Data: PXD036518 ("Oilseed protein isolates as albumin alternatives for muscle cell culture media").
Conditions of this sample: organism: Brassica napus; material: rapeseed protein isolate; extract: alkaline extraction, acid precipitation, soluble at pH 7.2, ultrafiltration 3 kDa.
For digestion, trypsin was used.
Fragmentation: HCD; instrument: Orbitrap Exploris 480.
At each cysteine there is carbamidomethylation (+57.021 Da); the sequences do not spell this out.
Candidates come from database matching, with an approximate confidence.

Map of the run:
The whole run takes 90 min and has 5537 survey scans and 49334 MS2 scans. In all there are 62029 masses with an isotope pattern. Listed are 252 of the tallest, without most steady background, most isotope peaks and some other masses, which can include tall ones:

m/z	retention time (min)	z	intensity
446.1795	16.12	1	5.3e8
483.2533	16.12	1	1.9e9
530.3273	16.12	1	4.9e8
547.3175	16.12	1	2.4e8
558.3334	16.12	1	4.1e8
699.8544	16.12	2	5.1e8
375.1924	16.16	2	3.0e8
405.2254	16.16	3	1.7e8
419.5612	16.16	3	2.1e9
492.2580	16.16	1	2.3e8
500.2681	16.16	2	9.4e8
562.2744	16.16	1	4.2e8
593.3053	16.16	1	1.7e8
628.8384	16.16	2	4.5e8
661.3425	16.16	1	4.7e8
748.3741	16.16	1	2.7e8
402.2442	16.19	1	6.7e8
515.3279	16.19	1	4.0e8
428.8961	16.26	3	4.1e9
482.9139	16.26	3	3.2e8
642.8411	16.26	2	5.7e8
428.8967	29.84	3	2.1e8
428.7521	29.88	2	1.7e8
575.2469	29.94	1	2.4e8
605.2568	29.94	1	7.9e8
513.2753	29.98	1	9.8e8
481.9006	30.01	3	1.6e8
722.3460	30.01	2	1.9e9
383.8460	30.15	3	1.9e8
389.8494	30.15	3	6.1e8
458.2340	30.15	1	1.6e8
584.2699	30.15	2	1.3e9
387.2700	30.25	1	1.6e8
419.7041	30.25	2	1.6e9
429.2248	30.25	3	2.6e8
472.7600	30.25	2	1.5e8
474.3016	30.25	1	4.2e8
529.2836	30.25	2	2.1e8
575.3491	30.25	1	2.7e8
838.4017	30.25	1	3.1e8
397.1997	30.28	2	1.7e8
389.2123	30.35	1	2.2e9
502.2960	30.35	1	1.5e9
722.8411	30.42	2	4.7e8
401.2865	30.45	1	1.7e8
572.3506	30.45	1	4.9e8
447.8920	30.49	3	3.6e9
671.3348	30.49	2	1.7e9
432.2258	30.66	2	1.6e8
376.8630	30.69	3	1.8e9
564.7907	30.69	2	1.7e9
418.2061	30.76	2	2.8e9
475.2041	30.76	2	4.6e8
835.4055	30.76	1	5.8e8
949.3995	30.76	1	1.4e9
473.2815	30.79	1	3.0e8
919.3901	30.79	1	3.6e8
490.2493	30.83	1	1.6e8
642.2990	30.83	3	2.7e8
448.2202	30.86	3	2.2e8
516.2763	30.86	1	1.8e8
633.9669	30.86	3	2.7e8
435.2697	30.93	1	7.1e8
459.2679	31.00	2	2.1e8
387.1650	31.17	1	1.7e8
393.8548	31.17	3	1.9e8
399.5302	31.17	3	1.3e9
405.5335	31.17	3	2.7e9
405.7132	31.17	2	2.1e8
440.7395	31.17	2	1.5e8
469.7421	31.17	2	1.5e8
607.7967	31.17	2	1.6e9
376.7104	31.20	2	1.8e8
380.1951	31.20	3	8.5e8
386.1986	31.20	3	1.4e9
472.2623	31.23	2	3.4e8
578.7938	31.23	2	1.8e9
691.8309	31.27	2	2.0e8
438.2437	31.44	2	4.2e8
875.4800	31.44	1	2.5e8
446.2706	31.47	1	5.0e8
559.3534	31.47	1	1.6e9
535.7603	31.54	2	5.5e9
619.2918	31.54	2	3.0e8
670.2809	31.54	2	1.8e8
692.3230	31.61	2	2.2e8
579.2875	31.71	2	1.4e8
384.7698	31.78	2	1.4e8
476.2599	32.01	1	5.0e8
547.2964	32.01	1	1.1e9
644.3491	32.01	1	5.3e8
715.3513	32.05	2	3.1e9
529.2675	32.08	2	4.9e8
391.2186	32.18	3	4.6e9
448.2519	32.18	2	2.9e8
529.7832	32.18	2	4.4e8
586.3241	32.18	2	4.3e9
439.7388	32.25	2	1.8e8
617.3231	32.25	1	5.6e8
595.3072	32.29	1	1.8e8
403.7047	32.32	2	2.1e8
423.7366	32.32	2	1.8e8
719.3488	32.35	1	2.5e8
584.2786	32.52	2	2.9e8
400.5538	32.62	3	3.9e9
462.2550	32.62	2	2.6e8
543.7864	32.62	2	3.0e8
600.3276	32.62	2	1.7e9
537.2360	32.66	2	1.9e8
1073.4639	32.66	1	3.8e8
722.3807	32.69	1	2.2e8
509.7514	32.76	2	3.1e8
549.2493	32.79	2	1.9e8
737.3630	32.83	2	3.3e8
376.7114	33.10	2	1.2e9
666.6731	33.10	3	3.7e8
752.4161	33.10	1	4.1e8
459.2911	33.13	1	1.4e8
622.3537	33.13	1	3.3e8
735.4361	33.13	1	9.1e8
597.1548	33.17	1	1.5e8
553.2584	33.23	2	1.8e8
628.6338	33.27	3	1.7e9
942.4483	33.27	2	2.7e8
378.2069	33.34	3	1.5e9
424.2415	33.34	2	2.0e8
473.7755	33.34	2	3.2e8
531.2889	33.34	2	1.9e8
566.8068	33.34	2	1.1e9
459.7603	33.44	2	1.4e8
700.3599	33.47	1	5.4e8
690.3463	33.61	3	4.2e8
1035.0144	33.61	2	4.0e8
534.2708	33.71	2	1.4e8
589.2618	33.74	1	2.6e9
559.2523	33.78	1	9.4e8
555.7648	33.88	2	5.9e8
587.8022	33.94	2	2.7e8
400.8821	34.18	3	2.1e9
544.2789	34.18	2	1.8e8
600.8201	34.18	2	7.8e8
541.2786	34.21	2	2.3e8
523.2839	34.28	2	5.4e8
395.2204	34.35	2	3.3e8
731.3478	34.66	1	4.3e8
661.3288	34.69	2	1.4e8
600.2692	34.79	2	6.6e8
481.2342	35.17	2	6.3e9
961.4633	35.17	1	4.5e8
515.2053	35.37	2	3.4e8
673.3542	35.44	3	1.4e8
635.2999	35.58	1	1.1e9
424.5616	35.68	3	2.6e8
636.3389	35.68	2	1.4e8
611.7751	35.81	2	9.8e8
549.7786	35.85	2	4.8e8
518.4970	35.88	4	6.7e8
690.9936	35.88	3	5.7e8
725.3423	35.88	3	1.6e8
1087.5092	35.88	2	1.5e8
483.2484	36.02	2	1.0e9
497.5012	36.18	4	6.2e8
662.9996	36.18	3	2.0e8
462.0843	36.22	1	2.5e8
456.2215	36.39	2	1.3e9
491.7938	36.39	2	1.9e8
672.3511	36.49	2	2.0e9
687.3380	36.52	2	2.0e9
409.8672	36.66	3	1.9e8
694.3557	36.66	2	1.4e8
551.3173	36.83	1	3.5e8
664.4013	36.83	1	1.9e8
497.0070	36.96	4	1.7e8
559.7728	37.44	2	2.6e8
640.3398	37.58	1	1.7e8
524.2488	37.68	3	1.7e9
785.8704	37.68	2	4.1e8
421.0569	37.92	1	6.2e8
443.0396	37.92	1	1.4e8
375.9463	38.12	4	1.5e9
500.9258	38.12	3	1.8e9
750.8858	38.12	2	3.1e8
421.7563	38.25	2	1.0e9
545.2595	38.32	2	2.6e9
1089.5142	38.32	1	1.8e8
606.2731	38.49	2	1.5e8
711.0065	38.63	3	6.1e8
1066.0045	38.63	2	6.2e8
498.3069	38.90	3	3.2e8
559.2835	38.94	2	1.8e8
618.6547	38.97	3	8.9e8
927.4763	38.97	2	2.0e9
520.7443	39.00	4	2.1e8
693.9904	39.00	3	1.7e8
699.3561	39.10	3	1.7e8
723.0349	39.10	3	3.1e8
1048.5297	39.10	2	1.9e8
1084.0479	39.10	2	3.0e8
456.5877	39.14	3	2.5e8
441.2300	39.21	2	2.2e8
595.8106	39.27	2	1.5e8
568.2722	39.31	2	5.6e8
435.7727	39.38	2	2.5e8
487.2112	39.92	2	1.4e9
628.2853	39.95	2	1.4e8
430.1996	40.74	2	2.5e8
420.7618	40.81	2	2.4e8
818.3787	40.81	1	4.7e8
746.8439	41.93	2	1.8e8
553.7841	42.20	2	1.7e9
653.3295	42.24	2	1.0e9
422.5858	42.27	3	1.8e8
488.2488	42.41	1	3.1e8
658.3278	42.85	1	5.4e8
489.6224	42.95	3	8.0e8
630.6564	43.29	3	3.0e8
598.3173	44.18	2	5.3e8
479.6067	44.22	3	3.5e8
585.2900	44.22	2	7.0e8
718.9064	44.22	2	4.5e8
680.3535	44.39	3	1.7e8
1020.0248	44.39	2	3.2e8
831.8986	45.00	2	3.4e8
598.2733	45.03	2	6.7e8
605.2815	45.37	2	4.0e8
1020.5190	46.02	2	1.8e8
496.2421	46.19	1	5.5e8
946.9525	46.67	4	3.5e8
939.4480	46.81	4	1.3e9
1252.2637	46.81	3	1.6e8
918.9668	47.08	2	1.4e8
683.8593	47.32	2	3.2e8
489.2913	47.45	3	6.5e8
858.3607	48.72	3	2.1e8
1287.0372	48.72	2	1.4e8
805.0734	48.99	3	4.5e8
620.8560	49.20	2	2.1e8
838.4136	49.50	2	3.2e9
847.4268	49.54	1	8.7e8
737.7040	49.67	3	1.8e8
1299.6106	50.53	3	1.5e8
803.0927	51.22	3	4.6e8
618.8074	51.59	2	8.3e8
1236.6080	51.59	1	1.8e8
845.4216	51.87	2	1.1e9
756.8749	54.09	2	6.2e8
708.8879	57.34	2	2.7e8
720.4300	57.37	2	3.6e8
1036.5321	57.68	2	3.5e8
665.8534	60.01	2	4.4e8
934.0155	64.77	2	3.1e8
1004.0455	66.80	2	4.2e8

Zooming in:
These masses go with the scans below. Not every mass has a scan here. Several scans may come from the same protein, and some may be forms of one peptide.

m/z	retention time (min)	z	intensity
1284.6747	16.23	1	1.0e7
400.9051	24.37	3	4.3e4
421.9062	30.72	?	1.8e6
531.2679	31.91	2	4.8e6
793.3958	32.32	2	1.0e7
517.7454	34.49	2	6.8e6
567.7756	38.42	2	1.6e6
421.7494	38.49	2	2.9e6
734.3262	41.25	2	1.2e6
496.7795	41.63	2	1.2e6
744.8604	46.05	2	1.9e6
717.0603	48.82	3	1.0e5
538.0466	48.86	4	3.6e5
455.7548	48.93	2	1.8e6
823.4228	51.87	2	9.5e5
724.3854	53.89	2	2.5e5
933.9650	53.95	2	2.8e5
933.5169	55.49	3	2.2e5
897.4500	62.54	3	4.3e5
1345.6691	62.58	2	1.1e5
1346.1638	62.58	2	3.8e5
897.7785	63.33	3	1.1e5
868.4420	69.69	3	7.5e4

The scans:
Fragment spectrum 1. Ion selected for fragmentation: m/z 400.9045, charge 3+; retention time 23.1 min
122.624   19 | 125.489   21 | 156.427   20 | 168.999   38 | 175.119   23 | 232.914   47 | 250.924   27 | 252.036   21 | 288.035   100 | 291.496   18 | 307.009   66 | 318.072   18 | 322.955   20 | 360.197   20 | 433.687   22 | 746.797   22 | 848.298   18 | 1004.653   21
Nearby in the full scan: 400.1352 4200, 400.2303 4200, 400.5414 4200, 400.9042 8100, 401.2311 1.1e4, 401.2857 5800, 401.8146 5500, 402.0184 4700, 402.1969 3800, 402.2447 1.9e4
What each peak is: none
Match: unassigned

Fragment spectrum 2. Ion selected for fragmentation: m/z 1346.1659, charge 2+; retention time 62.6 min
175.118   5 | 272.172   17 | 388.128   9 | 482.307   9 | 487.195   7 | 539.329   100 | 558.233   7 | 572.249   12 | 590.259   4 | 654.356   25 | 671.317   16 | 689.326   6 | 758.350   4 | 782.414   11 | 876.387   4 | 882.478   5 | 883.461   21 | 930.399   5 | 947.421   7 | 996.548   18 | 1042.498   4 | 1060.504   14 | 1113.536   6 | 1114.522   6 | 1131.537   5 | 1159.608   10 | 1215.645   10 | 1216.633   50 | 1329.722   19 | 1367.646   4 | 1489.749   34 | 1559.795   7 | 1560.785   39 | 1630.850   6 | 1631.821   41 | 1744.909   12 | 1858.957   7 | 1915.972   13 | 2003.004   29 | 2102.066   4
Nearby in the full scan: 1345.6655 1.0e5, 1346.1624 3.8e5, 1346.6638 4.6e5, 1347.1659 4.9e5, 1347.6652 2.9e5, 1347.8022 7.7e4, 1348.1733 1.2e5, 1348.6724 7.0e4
What each peak is: 175.118 = y1, 272.172 = y2, 482.307 = y4, 539.329 = y5, 654.356 = y6, 782.414 = y7, 883.461 = y8, 996.548 = y9, 1159.608 = y10, 1216.633 = y11, 1329.722 = y12, 1489.749 = y13, 1560.785 = y14, 1631.821 = y15, 1744.909 = y16, 1858.957 = y17, 1915.972 = y18, 2003.004 = y19, 2102.066 = y20, 590.259 = b6, 689.326 = b7, 947.421 = b10, 1060.504 = b11, 1131.537 = b12, 572.249 = b6-H2O, 671.317 = b7-H2O, 758.350 = b8-H2O, 930.399 = b10-NH3, 1042.498 = b11-H2O, 1113.536 = b12-H2O, 1114.522 = b12-NH3
Match: ALSCGTVSGNLAACIGYLTQN[Deamidated]GPLPR 99%
Protein: Non-specific lipid-transfer protein 1 (LTP1, Q42614)

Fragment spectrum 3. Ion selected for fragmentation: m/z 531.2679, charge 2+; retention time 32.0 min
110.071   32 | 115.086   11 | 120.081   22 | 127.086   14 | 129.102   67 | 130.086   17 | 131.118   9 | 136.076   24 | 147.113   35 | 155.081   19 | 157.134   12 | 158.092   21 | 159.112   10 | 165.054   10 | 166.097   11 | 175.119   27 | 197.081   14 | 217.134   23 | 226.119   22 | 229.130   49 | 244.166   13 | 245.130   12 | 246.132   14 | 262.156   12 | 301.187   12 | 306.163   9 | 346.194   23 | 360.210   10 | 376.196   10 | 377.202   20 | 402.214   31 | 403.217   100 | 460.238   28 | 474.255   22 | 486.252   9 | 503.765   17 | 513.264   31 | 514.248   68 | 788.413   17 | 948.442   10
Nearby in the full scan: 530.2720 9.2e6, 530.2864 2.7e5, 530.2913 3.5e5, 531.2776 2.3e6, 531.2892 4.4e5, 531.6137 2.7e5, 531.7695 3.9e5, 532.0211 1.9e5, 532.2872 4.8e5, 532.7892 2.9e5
What each peak is: 147.113 = y1, 244.166 = y2, 788.413 = y8, 948.442 = y9, 129.102 = y1-H2O, 130.086 = y1-NH3
Match: ICAESGVTPK 90%
Protein: hypothetical protein (DARMORV10_A07P34710.1, A0A816Z2C7)

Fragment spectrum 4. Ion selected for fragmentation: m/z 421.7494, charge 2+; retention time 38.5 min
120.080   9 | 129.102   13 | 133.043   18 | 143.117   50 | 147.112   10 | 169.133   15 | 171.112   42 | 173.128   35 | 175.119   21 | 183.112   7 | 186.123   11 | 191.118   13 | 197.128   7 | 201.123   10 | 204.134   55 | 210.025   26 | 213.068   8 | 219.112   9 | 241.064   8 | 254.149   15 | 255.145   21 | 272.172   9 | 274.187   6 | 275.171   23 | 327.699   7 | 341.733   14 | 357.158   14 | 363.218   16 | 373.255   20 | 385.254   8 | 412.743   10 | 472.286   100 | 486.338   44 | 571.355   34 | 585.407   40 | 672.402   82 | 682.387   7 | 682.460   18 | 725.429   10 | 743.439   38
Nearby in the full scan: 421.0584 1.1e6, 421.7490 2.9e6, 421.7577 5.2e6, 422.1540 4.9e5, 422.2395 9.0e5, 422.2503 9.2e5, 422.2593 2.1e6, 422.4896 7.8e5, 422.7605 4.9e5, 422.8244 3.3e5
What each peak is: 175.119 = y1, 274.187 = y2, 373.255 = y3, 486.338 = y4, 585.407 = y5, 682.460 = y6, 341.733 = y6++, 357.158 = b3, 133.043 = a1, 412.743 = p-H2O++
Match: CPVLVVR 70% or CPVIVVR 30%
I/L variants: identical fragment masses.
Protein: hypothetical protein (DARMORV10_A07P34710.1, A0A816Z2C7)
Probably mixed in: VATVSLPR, 2+, precursor 421.76. Ions: 171.112 = b2, 272.172 = y2, 385.254 = y3, 472.286 = y4, 571.355 = y5, 672.402 = y6, 743.439 = y7

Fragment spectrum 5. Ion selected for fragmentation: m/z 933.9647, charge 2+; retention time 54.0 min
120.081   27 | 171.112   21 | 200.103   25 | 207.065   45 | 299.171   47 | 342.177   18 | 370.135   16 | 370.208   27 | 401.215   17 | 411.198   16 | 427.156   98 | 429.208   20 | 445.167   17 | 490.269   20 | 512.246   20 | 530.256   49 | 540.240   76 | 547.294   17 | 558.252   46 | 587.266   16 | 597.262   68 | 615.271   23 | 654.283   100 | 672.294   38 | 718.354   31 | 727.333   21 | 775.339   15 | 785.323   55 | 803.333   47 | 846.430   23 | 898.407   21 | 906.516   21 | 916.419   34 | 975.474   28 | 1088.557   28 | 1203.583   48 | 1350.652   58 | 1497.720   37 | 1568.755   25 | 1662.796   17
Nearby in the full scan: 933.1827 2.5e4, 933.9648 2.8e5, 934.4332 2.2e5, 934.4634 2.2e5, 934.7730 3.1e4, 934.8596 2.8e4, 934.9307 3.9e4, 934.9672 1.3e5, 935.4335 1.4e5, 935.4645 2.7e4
What each peak is: 846.430 = y7, 975.474 = y8, 1088.557 = y9, 1203.583 = y10, 1497.720 = y12, 1568.755 = y13, 171.112 = b2, 299.171 = b3, 370.208 = b4, 120.081 = Imm-F
Match: VAQAFFDLENTNQELK 99%
Protein: 40S ribosomal protein S7 (HID58_044751, A0ABQ8BKB5)

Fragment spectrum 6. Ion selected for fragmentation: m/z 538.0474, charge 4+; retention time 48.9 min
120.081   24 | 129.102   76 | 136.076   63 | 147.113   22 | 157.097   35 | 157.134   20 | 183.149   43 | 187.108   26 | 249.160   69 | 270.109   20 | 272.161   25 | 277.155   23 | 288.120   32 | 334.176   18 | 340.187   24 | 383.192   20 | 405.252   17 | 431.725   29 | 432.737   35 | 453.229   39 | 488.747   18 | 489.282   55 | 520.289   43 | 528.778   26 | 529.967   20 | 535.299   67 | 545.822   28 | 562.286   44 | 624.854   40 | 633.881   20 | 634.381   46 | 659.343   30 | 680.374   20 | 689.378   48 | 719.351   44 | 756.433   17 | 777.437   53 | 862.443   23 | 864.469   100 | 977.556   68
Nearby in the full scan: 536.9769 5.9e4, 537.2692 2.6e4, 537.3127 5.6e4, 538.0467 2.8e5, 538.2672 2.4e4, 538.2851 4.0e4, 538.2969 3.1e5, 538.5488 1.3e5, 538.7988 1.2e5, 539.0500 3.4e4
What each peak is: 147.113 = y1, 535.299 = y5, 777.437 = y8, 864.469 = y9, 432.737 = y9++, 977.556 = y10, 489.282 = y10++, 545.822 = y11++, 624.854 = y13++, 689.378 = y14++, 529.967 = y16+++, 277.155 = b2, 334.176 = b3, 562.286 = b5, 659.343 = b6, 129.102 = y1-H2O, 680.374 = y14-H2O++, 249.160 = a2, 157.097 = GV internal, 270.109 = ESA-H2O internal, 272.161 = SAI internal, 288.120 = ESA internal, 340.187 = EPI internal, 383.192 = GVEP internal, 136.076 = Imm-Y
Match: LYGVEPIESAILSGGKPGPHK 99%
Protein: Cysteine synthase (HID58_080259, A0ABQ7Y4F1)

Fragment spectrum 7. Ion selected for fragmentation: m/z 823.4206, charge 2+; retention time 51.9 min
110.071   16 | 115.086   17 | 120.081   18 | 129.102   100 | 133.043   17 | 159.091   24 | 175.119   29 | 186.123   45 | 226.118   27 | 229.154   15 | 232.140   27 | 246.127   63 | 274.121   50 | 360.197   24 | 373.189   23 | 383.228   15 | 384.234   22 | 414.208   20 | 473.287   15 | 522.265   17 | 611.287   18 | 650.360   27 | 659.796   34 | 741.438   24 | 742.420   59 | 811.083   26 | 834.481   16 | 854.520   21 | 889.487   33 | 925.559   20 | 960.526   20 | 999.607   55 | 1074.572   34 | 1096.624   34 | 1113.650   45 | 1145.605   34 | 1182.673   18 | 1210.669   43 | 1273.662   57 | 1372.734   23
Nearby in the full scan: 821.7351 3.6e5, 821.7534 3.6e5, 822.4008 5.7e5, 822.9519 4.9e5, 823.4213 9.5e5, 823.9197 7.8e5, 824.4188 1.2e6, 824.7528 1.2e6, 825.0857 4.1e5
What each peak is: 175.119 = y1, 742.420 = y7, 889.487 = y8, 960.526 = y9, 1074.572 = y10, 1145.605 = y11, 1273.662 = y13, 1372.734 = y14, 274.121 = b2, 373.189 = b3, 414.208 = y4-NH3, 133.043 = a1, 246.127 = a2, 120.081 = Imm-F
Match: CLVGAANAFPTLNAAR 90%
Protein: Non-specific lipid-transfer protein 1 (LTP1, Q42614)

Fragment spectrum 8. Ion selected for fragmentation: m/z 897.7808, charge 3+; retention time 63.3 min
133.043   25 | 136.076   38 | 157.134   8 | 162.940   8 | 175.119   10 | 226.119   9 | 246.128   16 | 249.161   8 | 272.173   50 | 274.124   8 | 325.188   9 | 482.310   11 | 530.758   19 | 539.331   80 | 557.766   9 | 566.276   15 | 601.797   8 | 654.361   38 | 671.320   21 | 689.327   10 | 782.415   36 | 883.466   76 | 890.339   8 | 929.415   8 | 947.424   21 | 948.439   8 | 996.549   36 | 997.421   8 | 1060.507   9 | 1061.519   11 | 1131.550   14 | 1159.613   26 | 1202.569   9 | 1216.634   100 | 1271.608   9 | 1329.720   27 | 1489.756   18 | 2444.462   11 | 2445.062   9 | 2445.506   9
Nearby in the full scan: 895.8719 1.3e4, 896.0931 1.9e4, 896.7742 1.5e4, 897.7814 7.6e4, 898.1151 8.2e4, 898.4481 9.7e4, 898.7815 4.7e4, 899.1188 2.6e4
Same neutral mass as scan 2, in a different charge state. The peaks in common include scan 2's y6, y7, y8, y9, y10, y11, y12 and y13.
What each peak is: 175.119 = y1, 272.173 = y2, 482.310 = y4, 539.331 = y5, 654.361 = y6, 782.415 = y7, 883.466 = y8, 996.549 = y9, 1159.613 = y10, 1216.634 = y11, 1329.720 = y12, 1489.756 = y13, 689.327 = b7, 947.424 = b10, 1060.507 = b11, 1131.550 = b12, 671.320 = b7-H2O, 929.415 = b10-H2O, 157.134 = a2, 246.128 = CI-CO internal, 274.124 = CI internal, 133.043 = Imm-C(cam), 136.076 = Imm-Y, 1061.519 = b11 isotope
Match: ALSCGTVSGNLAACIGYLTQN[Deamidated]GPLPR 99%
Protein: Non-specific lipid-transfer protein 1 (LTP1, Q42614)

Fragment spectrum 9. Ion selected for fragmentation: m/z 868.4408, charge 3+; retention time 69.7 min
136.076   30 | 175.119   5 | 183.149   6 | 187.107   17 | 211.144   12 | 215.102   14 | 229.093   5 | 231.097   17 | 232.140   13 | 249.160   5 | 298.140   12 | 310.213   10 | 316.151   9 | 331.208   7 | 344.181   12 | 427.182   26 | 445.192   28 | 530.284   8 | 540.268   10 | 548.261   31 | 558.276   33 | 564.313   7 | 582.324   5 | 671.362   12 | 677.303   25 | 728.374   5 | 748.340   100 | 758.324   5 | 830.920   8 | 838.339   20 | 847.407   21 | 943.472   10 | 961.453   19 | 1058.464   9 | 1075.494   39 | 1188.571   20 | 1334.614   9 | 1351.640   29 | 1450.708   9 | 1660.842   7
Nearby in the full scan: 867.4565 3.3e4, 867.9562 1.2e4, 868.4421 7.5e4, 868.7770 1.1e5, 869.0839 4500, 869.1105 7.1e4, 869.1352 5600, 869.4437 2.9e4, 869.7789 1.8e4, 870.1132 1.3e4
What each peak is: 175.119 = y1, 232.140 = y2, 331.208 = y3, 548.261 = y5, 677.303 = y6, 748.340 = y7, 847.407 = y8, 961.453 = y9, 1075.494 = y10, 1188.571 = y11, 1351.640 = y12, 1450.708 = y13, 1660.842 = y15, 830.920 = y15++, 215.102 = b2, 316.151 = b3, 445.192 = b4, 558.276 = b5, 671.362 = b6, 943.472 = b9, 1058.464 = y10-NH3, 1334.614 = y12-NH3, 298.140 = b3-H2O, 427.182 = b4-H2O, 540.268 = b5-H2O, 187.107 = a2, 530.284 = a5, 183.149 = PL-CO internal, 211.144 = PL internal, 229.093 = NN internal, 231.097 = TE internal, 310.213 = PLV internal, 344.181 = TEL internal, 136.076 = Imm-Y
Match: DVTELIGNTPLVYLNNVAEGCVGR 99%
Protein: Cysteine synthase (HID58_080259, A0ABQ7Y4F1)

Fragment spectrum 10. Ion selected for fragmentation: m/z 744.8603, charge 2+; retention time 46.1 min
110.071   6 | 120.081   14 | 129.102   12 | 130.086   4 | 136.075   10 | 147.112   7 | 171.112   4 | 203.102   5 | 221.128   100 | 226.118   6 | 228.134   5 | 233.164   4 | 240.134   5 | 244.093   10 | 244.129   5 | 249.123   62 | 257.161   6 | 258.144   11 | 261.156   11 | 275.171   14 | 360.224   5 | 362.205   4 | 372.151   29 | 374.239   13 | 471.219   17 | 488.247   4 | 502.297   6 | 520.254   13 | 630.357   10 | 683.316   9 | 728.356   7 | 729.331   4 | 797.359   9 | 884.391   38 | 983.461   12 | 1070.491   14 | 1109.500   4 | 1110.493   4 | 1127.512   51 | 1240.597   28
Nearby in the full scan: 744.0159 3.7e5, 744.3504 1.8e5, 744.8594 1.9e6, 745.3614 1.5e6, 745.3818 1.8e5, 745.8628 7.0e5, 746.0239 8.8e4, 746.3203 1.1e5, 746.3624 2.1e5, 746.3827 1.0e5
What each peak is: 147.112 = y1, 261.156 = y2, 360.224 = y3, 520.254 = y4, 683.316 = y5, 797.359 = y6, 884.391 = y7, 983.461 = y8, 1070.491 = y9, 1127.512 = y10, 1240.597 = y11, 249.123 = b2, 362.205 = b3, 129.102 = y1-H2O, 130.086 = y1-NH3, 244.129 = y2-NH3, 1109.500 = y10-H2O, 1110.493 = y10-NH3, 488.247 = b5-H2O, 221.128 = a2, 171.112 = LG internal, 240.134 = LGS-H2O internal, 258.144 = LGS internal, 120.081 = Imm-F, 136.075 = Imm-Y
Match: TFLGSVSNYCVNK 99%
Protein: hypothetical protein (DARMORV10_A07P34710.1, A0A816Z2C7)

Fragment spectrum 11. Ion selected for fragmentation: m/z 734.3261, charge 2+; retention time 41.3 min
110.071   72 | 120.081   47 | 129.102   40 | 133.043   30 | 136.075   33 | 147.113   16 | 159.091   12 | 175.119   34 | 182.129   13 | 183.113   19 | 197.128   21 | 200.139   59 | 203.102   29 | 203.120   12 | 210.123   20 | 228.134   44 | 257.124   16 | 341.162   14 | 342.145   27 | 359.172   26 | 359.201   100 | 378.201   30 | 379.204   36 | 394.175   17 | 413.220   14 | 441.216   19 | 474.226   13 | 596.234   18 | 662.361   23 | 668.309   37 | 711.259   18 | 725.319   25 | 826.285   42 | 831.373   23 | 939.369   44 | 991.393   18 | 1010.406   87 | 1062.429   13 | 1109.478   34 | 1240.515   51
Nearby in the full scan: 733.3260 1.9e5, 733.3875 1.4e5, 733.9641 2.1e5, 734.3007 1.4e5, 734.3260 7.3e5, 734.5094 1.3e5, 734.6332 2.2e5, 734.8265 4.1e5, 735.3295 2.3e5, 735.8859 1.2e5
What each peak is: 147.113 = y1, 394.175 = y3, 596.234 = y5, 711.259 = y6, 826.285 = y7, 939.369 = y8, 1010.406 = y9, 1109.478 = y10, 1240.515 = y11, 228.134 = b2, 359.172 = b3, 129.102 = y1-H2O, 210.123 = b2-H2O, 341.162 = b3-H2O, 342.145 = b3-NH3, 441.216 = b4-NH3, 200.139 = a2, 725.319 = p-H2O++, 133.043 = Imm-C(cam)
Match: QVMVAIDDSDCSK 99%
Protein: hypothetical protein (DARMORV10_A07P34710.1, A0A816Z2C7)

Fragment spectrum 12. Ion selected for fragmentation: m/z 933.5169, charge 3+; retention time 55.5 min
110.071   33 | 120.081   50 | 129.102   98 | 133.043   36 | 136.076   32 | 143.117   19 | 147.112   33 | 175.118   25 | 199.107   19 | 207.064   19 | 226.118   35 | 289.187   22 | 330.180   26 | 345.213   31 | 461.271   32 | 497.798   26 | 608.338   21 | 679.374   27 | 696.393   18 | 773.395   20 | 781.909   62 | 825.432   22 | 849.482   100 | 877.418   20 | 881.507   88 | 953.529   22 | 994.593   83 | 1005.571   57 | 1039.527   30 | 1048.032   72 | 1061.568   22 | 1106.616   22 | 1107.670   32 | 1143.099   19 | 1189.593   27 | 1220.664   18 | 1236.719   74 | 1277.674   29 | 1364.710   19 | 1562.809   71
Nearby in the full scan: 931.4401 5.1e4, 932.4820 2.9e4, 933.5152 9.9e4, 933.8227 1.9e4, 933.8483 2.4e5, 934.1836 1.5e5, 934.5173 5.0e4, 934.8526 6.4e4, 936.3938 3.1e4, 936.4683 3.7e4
What each peak is: 147.112 = y1, 289.187 = y3, 461.271 = y5, 608.338 = y6, 679.374 = y7, 849.482 = y9, 1005.571 = y11, 1106.616 = y12, 1220.664 = y13, 1277.674 = y14, 1364.710 = y15, 1562.809 = y17, 781.909 = y17++, 881.507 = b9, 994.593 = b10, 497.798 = b10++, 1107.670 = b11, 1236.719 = b12, 129.102 = y1-H2O, 773.395 = y17-NH3++, 143.117 = a2, 199.107 = PT internal, 120.081 = Imm-F
Match: GLIKPGESVLIEPTSGNTGVGLAFTAAAK 99%
Protein: Cysteine synthase (HID58_080259, A0ABQ7Y4F1)

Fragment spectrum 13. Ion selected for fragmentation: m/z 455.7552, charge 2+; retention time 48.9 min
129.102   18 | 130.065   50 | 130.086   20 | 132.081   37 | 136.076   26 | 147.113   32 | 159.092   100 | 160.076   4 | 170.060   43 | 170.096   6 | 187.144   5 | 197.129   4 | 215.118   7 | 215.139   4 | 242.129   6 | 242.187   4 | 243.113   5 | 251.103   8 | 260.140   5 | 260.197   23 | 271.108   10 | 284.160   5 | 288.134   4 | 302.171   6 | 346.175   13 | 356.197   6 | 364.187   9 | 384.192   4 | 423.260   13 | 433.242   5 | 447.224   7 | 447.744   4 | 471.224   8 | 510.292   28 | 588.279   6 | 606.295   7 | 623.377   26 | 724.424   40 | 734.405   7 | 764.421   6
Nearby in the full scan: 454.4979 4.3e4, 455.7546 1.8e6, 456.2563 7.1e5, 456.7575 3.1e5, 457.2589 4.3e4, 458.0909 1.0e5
What each peak is: 147.113 = y1, 260.197 = y2, 423.260 = y3, 510.292 = y4, 623.377 = y5, 724.424 = y6, 288.134 = b2, 129.102 = y1-H2O, 130.086 = y1-NH3, 242.187 = y2-H2O, 260.140 = a2, 187.144 = TL-CO internal, 197.129 = TL-H2O internal, 215.139 = TL internal, 251.103 = SY internal, 284.160 = TLS-H2O internal, 302.171 = TLS internal, 346.175 = LSY-H2O internal, 364.187 = LSY internal, 136.076 = Imm-Y, 159.092 = Imm-W
Match: WTLSYLK 99%
Protein: hypothetical protein (DARMORV10_A07P34710.1, A0A816Z2C7)

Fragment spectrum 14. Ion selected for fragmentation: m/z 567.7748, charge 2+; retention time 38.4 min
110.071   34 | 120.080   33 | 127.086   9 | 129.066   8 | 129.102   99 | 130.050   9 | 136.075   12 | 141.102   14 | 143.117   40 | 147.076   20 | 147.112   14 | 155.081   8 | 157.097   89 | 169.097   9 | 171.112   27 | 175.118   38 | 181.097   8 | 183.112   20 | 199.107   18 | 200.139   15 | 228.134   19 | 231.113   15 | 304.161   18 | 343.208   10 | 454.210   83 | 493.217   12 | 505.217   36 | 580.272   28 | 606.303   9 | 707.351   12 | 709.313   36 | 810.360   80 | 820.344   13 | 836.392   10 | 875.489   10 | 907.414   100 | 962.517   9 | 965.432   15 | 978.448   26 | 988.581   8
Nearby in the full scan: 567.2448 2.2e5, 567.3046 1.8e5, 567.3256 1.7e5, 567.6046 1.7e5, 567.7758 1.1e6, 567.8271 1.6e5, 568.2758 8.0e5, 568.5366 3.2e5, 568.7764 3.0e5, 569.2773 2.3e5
What each peak is: 175.118 = y1, 304.161 = y2, 580.272 = y4, 709.313 = y5, 810.360 = y6, 907.414 = y7, 454.210 = y7++, 978.448 = y8, 157.097 = b2, 228.134 = b3, 129.102 = a2, 200.139 = a3, 141.102 = AP-CO internal, 143.117 = VA-CO internal, 169.097 = AP internal, 171.112 = VA internal, 181.097 = PT-H2O internal, 199.107 = PT internal, 120.080 = Imm-F
Match: GVAPTEFEER 99%
Protein: 40S ribosomal protein S7 (HID58_044751, A0ABQ8BKB5)

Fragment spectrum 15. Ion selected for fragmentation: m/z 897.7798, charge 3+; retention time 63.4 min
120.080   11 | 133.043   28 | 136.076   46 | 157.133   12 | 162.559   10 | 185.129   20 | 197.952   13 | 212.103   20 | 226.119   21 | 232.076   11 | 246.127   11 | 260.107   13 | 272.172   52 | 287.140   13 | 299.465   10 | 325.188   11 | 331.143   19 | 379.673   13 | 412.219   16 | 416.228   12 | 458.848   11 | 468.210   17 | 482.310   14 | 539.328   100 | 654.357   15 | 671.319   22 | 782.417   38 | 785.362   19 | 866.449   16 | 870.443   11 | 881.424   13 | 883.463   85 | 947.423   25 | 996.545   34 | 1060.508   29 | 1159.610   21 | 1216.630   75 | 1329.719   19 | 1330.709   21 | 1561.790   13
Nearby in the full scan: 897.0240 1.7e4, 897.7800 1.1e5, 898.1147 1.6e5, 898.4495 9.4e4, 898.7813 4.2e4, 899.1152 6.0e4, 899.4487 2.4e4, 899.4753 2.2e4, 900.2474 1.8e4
Same neutral mass as scan 2, in a different charge state. Recurring here: scan 2's y5, y6, y7, y8, y9, y10, y11 and y12.
What each peak is: 272.172 = y2, 482.310 = y4, 539.328 = y5, 654.357 = y6, 782.417 = y7, 883.463 = y8, 996.545 = y9, 1159.610 = y10, 1216.630 = y11, 1329.719 = y12, 185.129 = b2, 947.423 = b10, 1060.508 = b11, 671.319 = b7-H2O, 157.133 = a2, 232.076 = AC internal, 331.143 = CIG internal, 133.043 = Imm-C(cam), 136.076 = Imm-Y
Match: ALSCGTVSGNLAACIGYLTQN[Deamidated]GPLPR 99%
Protein: Non-specific lipid-transfer protein 1 (LTP1, Q42614)

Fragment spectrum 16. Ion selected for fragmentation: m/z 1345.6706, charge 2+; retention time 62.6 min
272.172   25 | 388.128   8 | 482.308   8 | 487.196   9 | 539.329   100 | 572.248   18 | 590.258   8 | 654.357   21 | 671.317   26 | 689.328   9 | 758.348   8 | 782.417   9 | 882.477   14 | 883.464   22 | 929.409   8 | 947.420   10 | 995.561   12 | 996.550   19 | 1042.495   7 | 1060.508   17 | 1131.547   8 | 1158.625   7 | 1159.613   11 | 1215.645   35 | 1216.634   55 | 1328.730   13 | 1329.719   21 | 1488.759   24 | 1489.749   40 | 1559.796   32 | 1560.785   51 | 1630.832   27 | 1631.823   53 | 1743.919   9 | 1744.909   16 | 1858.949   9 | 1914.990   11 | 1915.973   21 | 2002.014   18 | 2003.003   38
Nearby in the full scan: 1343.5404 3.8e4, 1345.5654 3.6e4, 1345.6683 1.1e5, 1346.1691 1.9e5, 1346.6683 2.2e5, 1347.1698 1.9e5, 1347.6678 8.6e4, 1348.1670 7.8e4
Against scan 2, this peptide measures about 0.99 Da lighter. Recurring here: that scan's b6, b7, b10, b11, b12, y2, y4 and y5. Moved by the same mass: scan 2's y8 to 882.477, y9 to 995.561, y10 to 1158.625, y11 to 1215.645, y12 to 1328.730.
What each peak is: 272.172 = y2, 482.308 = y4, 539.329 = y5, 882.477 = y8, 995.561 = y9, 1158.625 = y10, 1215.645 = y11, 1328.730 = y12, 1488.759 = y13, 1559.796 = y14, 1630.832 = y15, 1743.919 = y16, 1914.990 = y18, 2002.014 = y19, 590.258 = b6, 689.328 = b7, 947.420 = b10, 1060.508 = b11, 1131.547 = b12, 572.248 = b6-H2O, 671.317 = b7-H2O, 758.348 = b8-H2O, 929.409 = b10-H2O, 1042.495 = b11-H2O, 1631.823 = y15 isotope, 1744.909 = y16 isotope, 2003.003 = y19 isotope
Match: ALSCGTVSGNLAACIGYLTQNGPLPR 99%
Protein: Non-specific lipid-transfer protein 1 (LTP1, Q42614)

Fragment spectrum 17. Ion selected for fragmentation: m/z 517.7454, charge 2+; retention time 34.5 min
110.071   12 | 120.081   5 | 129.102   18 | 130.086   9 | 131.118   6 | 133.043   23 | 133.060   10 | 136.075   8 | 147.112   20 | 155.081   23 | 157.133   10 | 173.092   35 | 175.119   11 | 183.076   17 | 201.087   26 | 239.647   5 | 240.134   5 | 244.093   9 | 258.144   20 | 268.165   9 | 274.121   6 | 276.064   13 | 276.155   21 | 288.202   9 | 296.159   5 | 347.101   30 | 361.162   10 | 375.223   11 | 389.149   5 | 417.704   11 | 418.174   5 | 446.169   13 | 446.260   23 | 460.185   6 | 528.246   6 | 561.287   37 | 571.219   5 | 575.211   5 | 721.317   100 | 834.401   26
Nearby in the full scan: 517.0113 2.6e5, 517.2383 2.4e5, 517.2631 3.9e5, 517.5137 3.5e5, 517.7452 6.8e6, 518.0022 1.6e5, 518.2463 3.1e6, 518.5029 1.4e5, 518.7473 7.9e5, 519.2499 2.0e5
What each peak is: 147.112 = y1, 276.155 = y2, 375.223 = y3, 446.260 = y4, 561.287 = y5, 721.317 = y6, 361.162 = y6++, 834.401 = y7, 417.704 = y7++, 201.087 = b2, 129.102 = y1-H2O, 130.086 = y1-NH3, 258.144 = y2-H2O, 183.076 = b2-H2O, 296.159 = b3-H2O, 571.219 = b5-H2O, 173.092 = a2, 274.121 = IC internal, 276.064 = CD internal, 347.101 = CDA internal, 389.149 = ICD internal, 446.169 = CDAV internal, 460.185 = AICD internal, 133.043 = Imm-C(cam)
Match: EAICDAVEK 99%
Protein: hypothetical protein (DARMORV10_A07P34710.1, A0A816Z2C7)

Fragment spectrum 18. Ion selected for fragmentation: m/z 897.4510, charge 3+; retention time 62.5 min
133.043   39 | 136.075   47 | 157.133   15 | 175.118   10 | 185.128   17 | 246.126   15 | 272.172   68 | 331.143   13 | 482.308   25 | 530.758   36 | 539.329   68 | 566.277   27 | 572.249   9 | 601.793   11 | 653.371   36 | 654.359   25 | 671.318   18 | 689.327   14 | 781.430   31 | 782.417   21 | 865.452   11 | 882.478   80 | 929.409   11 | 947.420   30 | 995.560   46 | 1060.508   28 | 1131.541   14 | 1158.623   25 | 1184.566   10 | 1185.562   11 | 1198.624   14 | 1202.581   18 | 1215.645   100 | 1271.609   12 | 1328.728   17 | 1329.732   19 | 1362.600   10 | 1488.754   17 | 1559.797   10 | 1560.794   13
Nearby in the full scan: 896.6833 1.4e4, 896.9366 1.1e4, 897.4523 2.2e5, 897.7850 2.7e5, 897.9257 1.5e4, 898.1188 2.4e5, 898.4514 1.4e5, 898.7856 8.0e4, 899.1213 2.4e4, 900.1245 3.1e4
Same neutral mass as scan 16, at another charge and at about the same time. The peaks in common include that scan's y5, y8, y9, y10, y11, y12, y13 and y14.
What each peak is: 175.118 = y1, 272.172 = y2, 482.308 = y4, 539.329 = y5, 653.371 = y6, 781.430 = y7, 882.478 = y8, 995.560 = y9, 1158.623 = y10, 1215.645 = y11, 1328.728 = y12, 1488.754 = y13, 1559.797 = y14, 185.128 = b2, 689.327 = b7, 947.420 = b10, 1060.508 = b11, 1131.541 = b12, 1202.581 = b13, 1362.600 = b14, 865.452 = y8-NH3, 1198.624 = y11-NH3, 572.249 = b6-H2O, 671.318 = b7-H2O, 929.409 = b10-H2O, 1184.566 = b13-H2O, 1185.562 = b13-NH3, 157.133 = a2, 331.143 = CIG internal, 133.043 = Imm-C(cam), 136.075 = Imm-Y, 1329.732 = y12 isotope, 1560.794 = y14 isotope
Match: ALSCGTVSGNLAACIGYLTQNGPLPR 99%
Protein: Non-specific lipid-transfer protein 1 (LTP1, Q42614)

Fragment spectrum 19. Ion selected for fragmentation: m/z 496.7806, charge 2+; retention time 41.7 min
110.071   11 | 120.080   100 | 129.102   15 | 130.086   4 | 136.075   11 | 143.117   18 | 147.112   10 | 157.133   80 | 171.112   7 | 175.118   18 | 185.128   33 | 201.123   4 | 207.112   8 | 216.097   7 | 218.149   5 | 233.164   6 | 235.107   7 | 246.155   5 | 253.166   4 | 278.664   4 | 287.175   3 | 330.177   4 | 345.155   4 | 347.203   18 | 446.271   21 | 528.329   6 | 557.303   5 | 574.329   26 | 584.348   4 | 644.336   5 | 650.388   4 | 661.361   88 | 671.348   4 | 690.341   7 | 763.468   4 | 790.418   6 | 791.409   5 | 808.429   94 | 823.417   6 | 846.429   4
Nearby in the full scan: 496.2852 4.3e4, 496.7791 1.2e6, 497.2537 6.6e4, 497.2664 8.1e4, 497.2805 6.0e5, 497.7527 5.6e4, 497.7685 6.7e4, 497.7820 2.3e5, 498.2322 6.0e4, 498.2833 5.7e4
What each peak is: 175.118 = y1, 246.155 = y2, 347.203 = y3, 446.271 = y4, 574.329 = y5, 661.361 = y6, 808.429 = y7, 185.128 = b2, 330.177 = y3-NH3, 557.303 = y5-NH3, 278.664 = y5-H2O++, 644.336 = y6-NH3, 790.418 = y7-H2O, 791.409 = y7-NH3, 157.133 = a2, 201.123 = VT internal, 207.112 = FS-CO internal, 216.097 = SQ internal, 235.107 = FS internal, 120.080 = Imm-F
Match: ALFSQVTAR 99%
Protein: hypothetical protein (BnaCnng03590D, A0A078FEB8)

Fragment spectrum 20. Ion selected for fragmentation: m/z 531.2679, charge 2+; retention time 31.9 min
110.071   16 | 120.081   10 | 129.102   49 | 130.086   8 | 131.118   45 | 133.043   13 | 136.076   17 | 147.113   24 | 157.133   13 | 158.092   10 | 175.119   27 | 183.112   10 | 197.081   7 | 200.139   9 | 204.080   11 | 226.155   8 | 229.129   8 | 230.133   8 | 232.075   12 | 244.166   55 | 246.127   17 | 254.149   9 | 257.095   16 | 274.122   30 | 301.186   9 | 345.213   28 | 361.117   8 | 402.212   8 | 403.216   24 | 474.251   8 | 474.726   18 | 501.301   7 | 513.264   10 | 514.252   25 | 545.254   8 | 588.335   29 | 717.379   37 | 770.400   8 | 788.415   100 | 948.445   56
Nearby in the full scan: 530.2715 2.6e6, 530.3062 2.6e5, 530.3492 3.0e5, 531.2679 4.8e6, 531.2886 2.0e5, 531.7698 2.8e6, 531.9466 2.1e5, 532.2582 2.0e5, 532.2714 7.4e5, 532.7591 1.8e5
The same precursor as scan 3 and at about the same time. The peaks in common include scan 3's y1, y2, y8 and y9.
What each peak is: 147.113 = y1, 244.166 = y2, 345.213 = y3, 501.301 = y5, 588.335 = y6, 717.379 = y7, 788.415 = y8, 948.445 = y9, 474.726 = y9++, 274.122 = b2, 129.102 = y1-H2O, 130.086 = y1-NH3, 226.155 = y2-H2O, 770.400 = y8-H2O, 246.127 = a2, 204.080 = CA-CO internal, 232.075 = CA internal, 361.117 = CAE internal, 133.043 = Imm-C(cam)
Match: ICAESGVTPK 99%
Protein: hypothetical protein (DARMORV10_A07P34710.1, A0A816Z2C7)

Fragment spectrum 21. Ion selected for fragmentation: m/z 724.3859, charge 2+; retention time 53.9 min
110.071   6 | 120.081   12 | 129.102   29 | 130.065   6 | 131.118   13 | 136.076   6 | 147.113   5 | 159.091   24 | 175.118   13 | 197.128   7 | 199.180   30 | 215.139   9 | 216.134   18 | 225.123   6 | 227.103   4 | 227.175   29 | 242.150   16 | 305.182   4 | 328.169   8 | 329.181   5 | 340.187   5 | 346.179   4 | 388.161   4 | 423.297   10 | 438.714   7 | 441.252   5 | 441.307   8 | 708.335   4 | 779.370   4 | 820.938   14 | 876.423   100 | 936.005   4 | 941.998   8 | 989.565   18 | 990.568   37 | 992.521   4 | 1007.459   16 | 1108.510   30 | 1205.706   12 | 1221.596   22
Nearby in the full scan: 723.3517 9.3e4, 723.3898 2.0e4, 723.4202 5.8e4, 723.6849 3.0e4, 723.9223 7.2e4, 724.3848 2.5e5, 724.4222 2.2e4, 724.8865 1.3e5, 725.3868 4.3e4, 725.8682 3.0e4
What each peak is: 175.118 = y1, 708.335 = y6, 779.370 = y7, 876.423 = y8, 438.714 = y8++, 1007.459 = y9, 1108.510 = y10, 1221.596 = y11, 227.175 = b2, 441.307 = b4, 423.297 = b4-H2O, 199.180 = a2, 197.128 = IT-H2O internal, 215.139 = IT internal, 328.169 = ITM-H2O internal, 346.179 = ITM internal
Match: LIITMPASMSVER 99%
Protein: Cysteine synthase (HID58_080259, A0ABQ7Y4F1)

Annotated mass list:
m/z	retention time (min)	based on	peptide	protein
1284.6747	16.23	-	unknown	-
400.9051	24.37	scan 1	unknown	-
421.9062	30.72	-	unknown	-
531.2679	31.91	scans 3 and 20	ICAESGVTPK	hypothetical protein (A0A816Z2C7)
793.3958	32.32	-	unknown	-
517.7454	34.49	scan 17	EAICDAVEK	hypothetical protein (A0A816Z2C7)
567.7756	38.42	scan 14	GVAPTEFEER	40S ribosomal protein S7 (A0ABQ8BKB5)
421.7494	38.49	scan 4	CPVLVVR (I or L uncertain)	hypothetical protein (A0A816Z2C7)
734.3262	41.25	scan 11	QVMVAIDDSDCSK	hypothetical protein (A0A816Z2C7)
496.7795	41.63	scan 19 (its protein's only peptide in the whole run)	ALFSQVTAR	hypothetical protein (A0A078FEB8) (rests on one peptide)
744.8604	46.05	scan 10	TFLGSVSNYCVNK	hypothetical protein (A0A816Z2C7)
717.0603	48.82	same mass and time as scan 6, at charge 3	LYGVEPIESAILSGGKPGPHK	Cysteine synthase (A0ABQ7Y4F1)
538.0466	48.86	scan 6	LYGVEPIESAILSGGKPGPHK	Cysteine synthase (A0ABQ7Y4F1)
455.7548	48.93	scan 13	WTLSYLK	hypothetical protein (A0A816Z2C7)
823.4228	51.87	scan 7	CLVGAANAFPTLNAAR	LTP1
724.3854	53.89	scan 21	LIITMPASMSVER	Cysteine synthase (A0ABQ7Y4F1)
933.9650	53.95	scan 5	VAQAFFDLENTNQELK	40S ribosomal protein S7 (A0ABQ8BKB5)
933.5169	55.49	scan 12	GLIKPGESVLIEPTSGNTGVGLAFTAAAK	Cysteine synthase (A0ABQ7Y4F1)
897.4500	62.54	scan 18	ALSCGTVSGNLAACIGYLTQNGPLPR	LTP1
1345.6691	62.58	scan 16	ALSCGTVSGNLAACIGYLTQNGPLPR	LTP1
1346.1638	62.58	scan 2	ALSCGTVSGNLAACIGYLTQN[Deamidated]GPLPR	LTP1
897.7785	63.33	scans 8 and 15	ALSCGTVSGNLAACIGYLTQN[Deamidated]GPLPR	LTP1
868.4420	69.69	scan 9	DVTELIGNTPLVYLNNVAEGCVGR	Cysteine synthase (A0ABQ7Y4F1)

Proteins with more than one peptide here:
- Scans 2, 7, 8, 15, 16 and 18: 2 peptides of Non-specific lipid-transfer protein 1 (LTP1, Q42614). These scans cover residues 26-51 and 76-91 of its 117 residues.
- Scans 3, 4, 10, 11, 13, 17 and 20: 6 peptides of hypothetical protein (DARMORV10_A07P34710.1, A0A816Z2C7). These scans cover residues 10-22, 27-33, 89-98, 108-116, 135-147 and 150-156 of its 159 residues.
- Scans 5 and 14: 2 peptides of 40S ribosomal protein S7 (HID58_044751, A0ABQ8BKB5). These scans cover residues 13-38 of its 191 residues.
- Scans 6, 9, 12 and 21: 4 peptides of Cysteine synthase (HID58_080259, A0ABQ7Y4F1). These scans cover residues 8-31, 61-89, 93-105 and 202-222 of its 327 residues.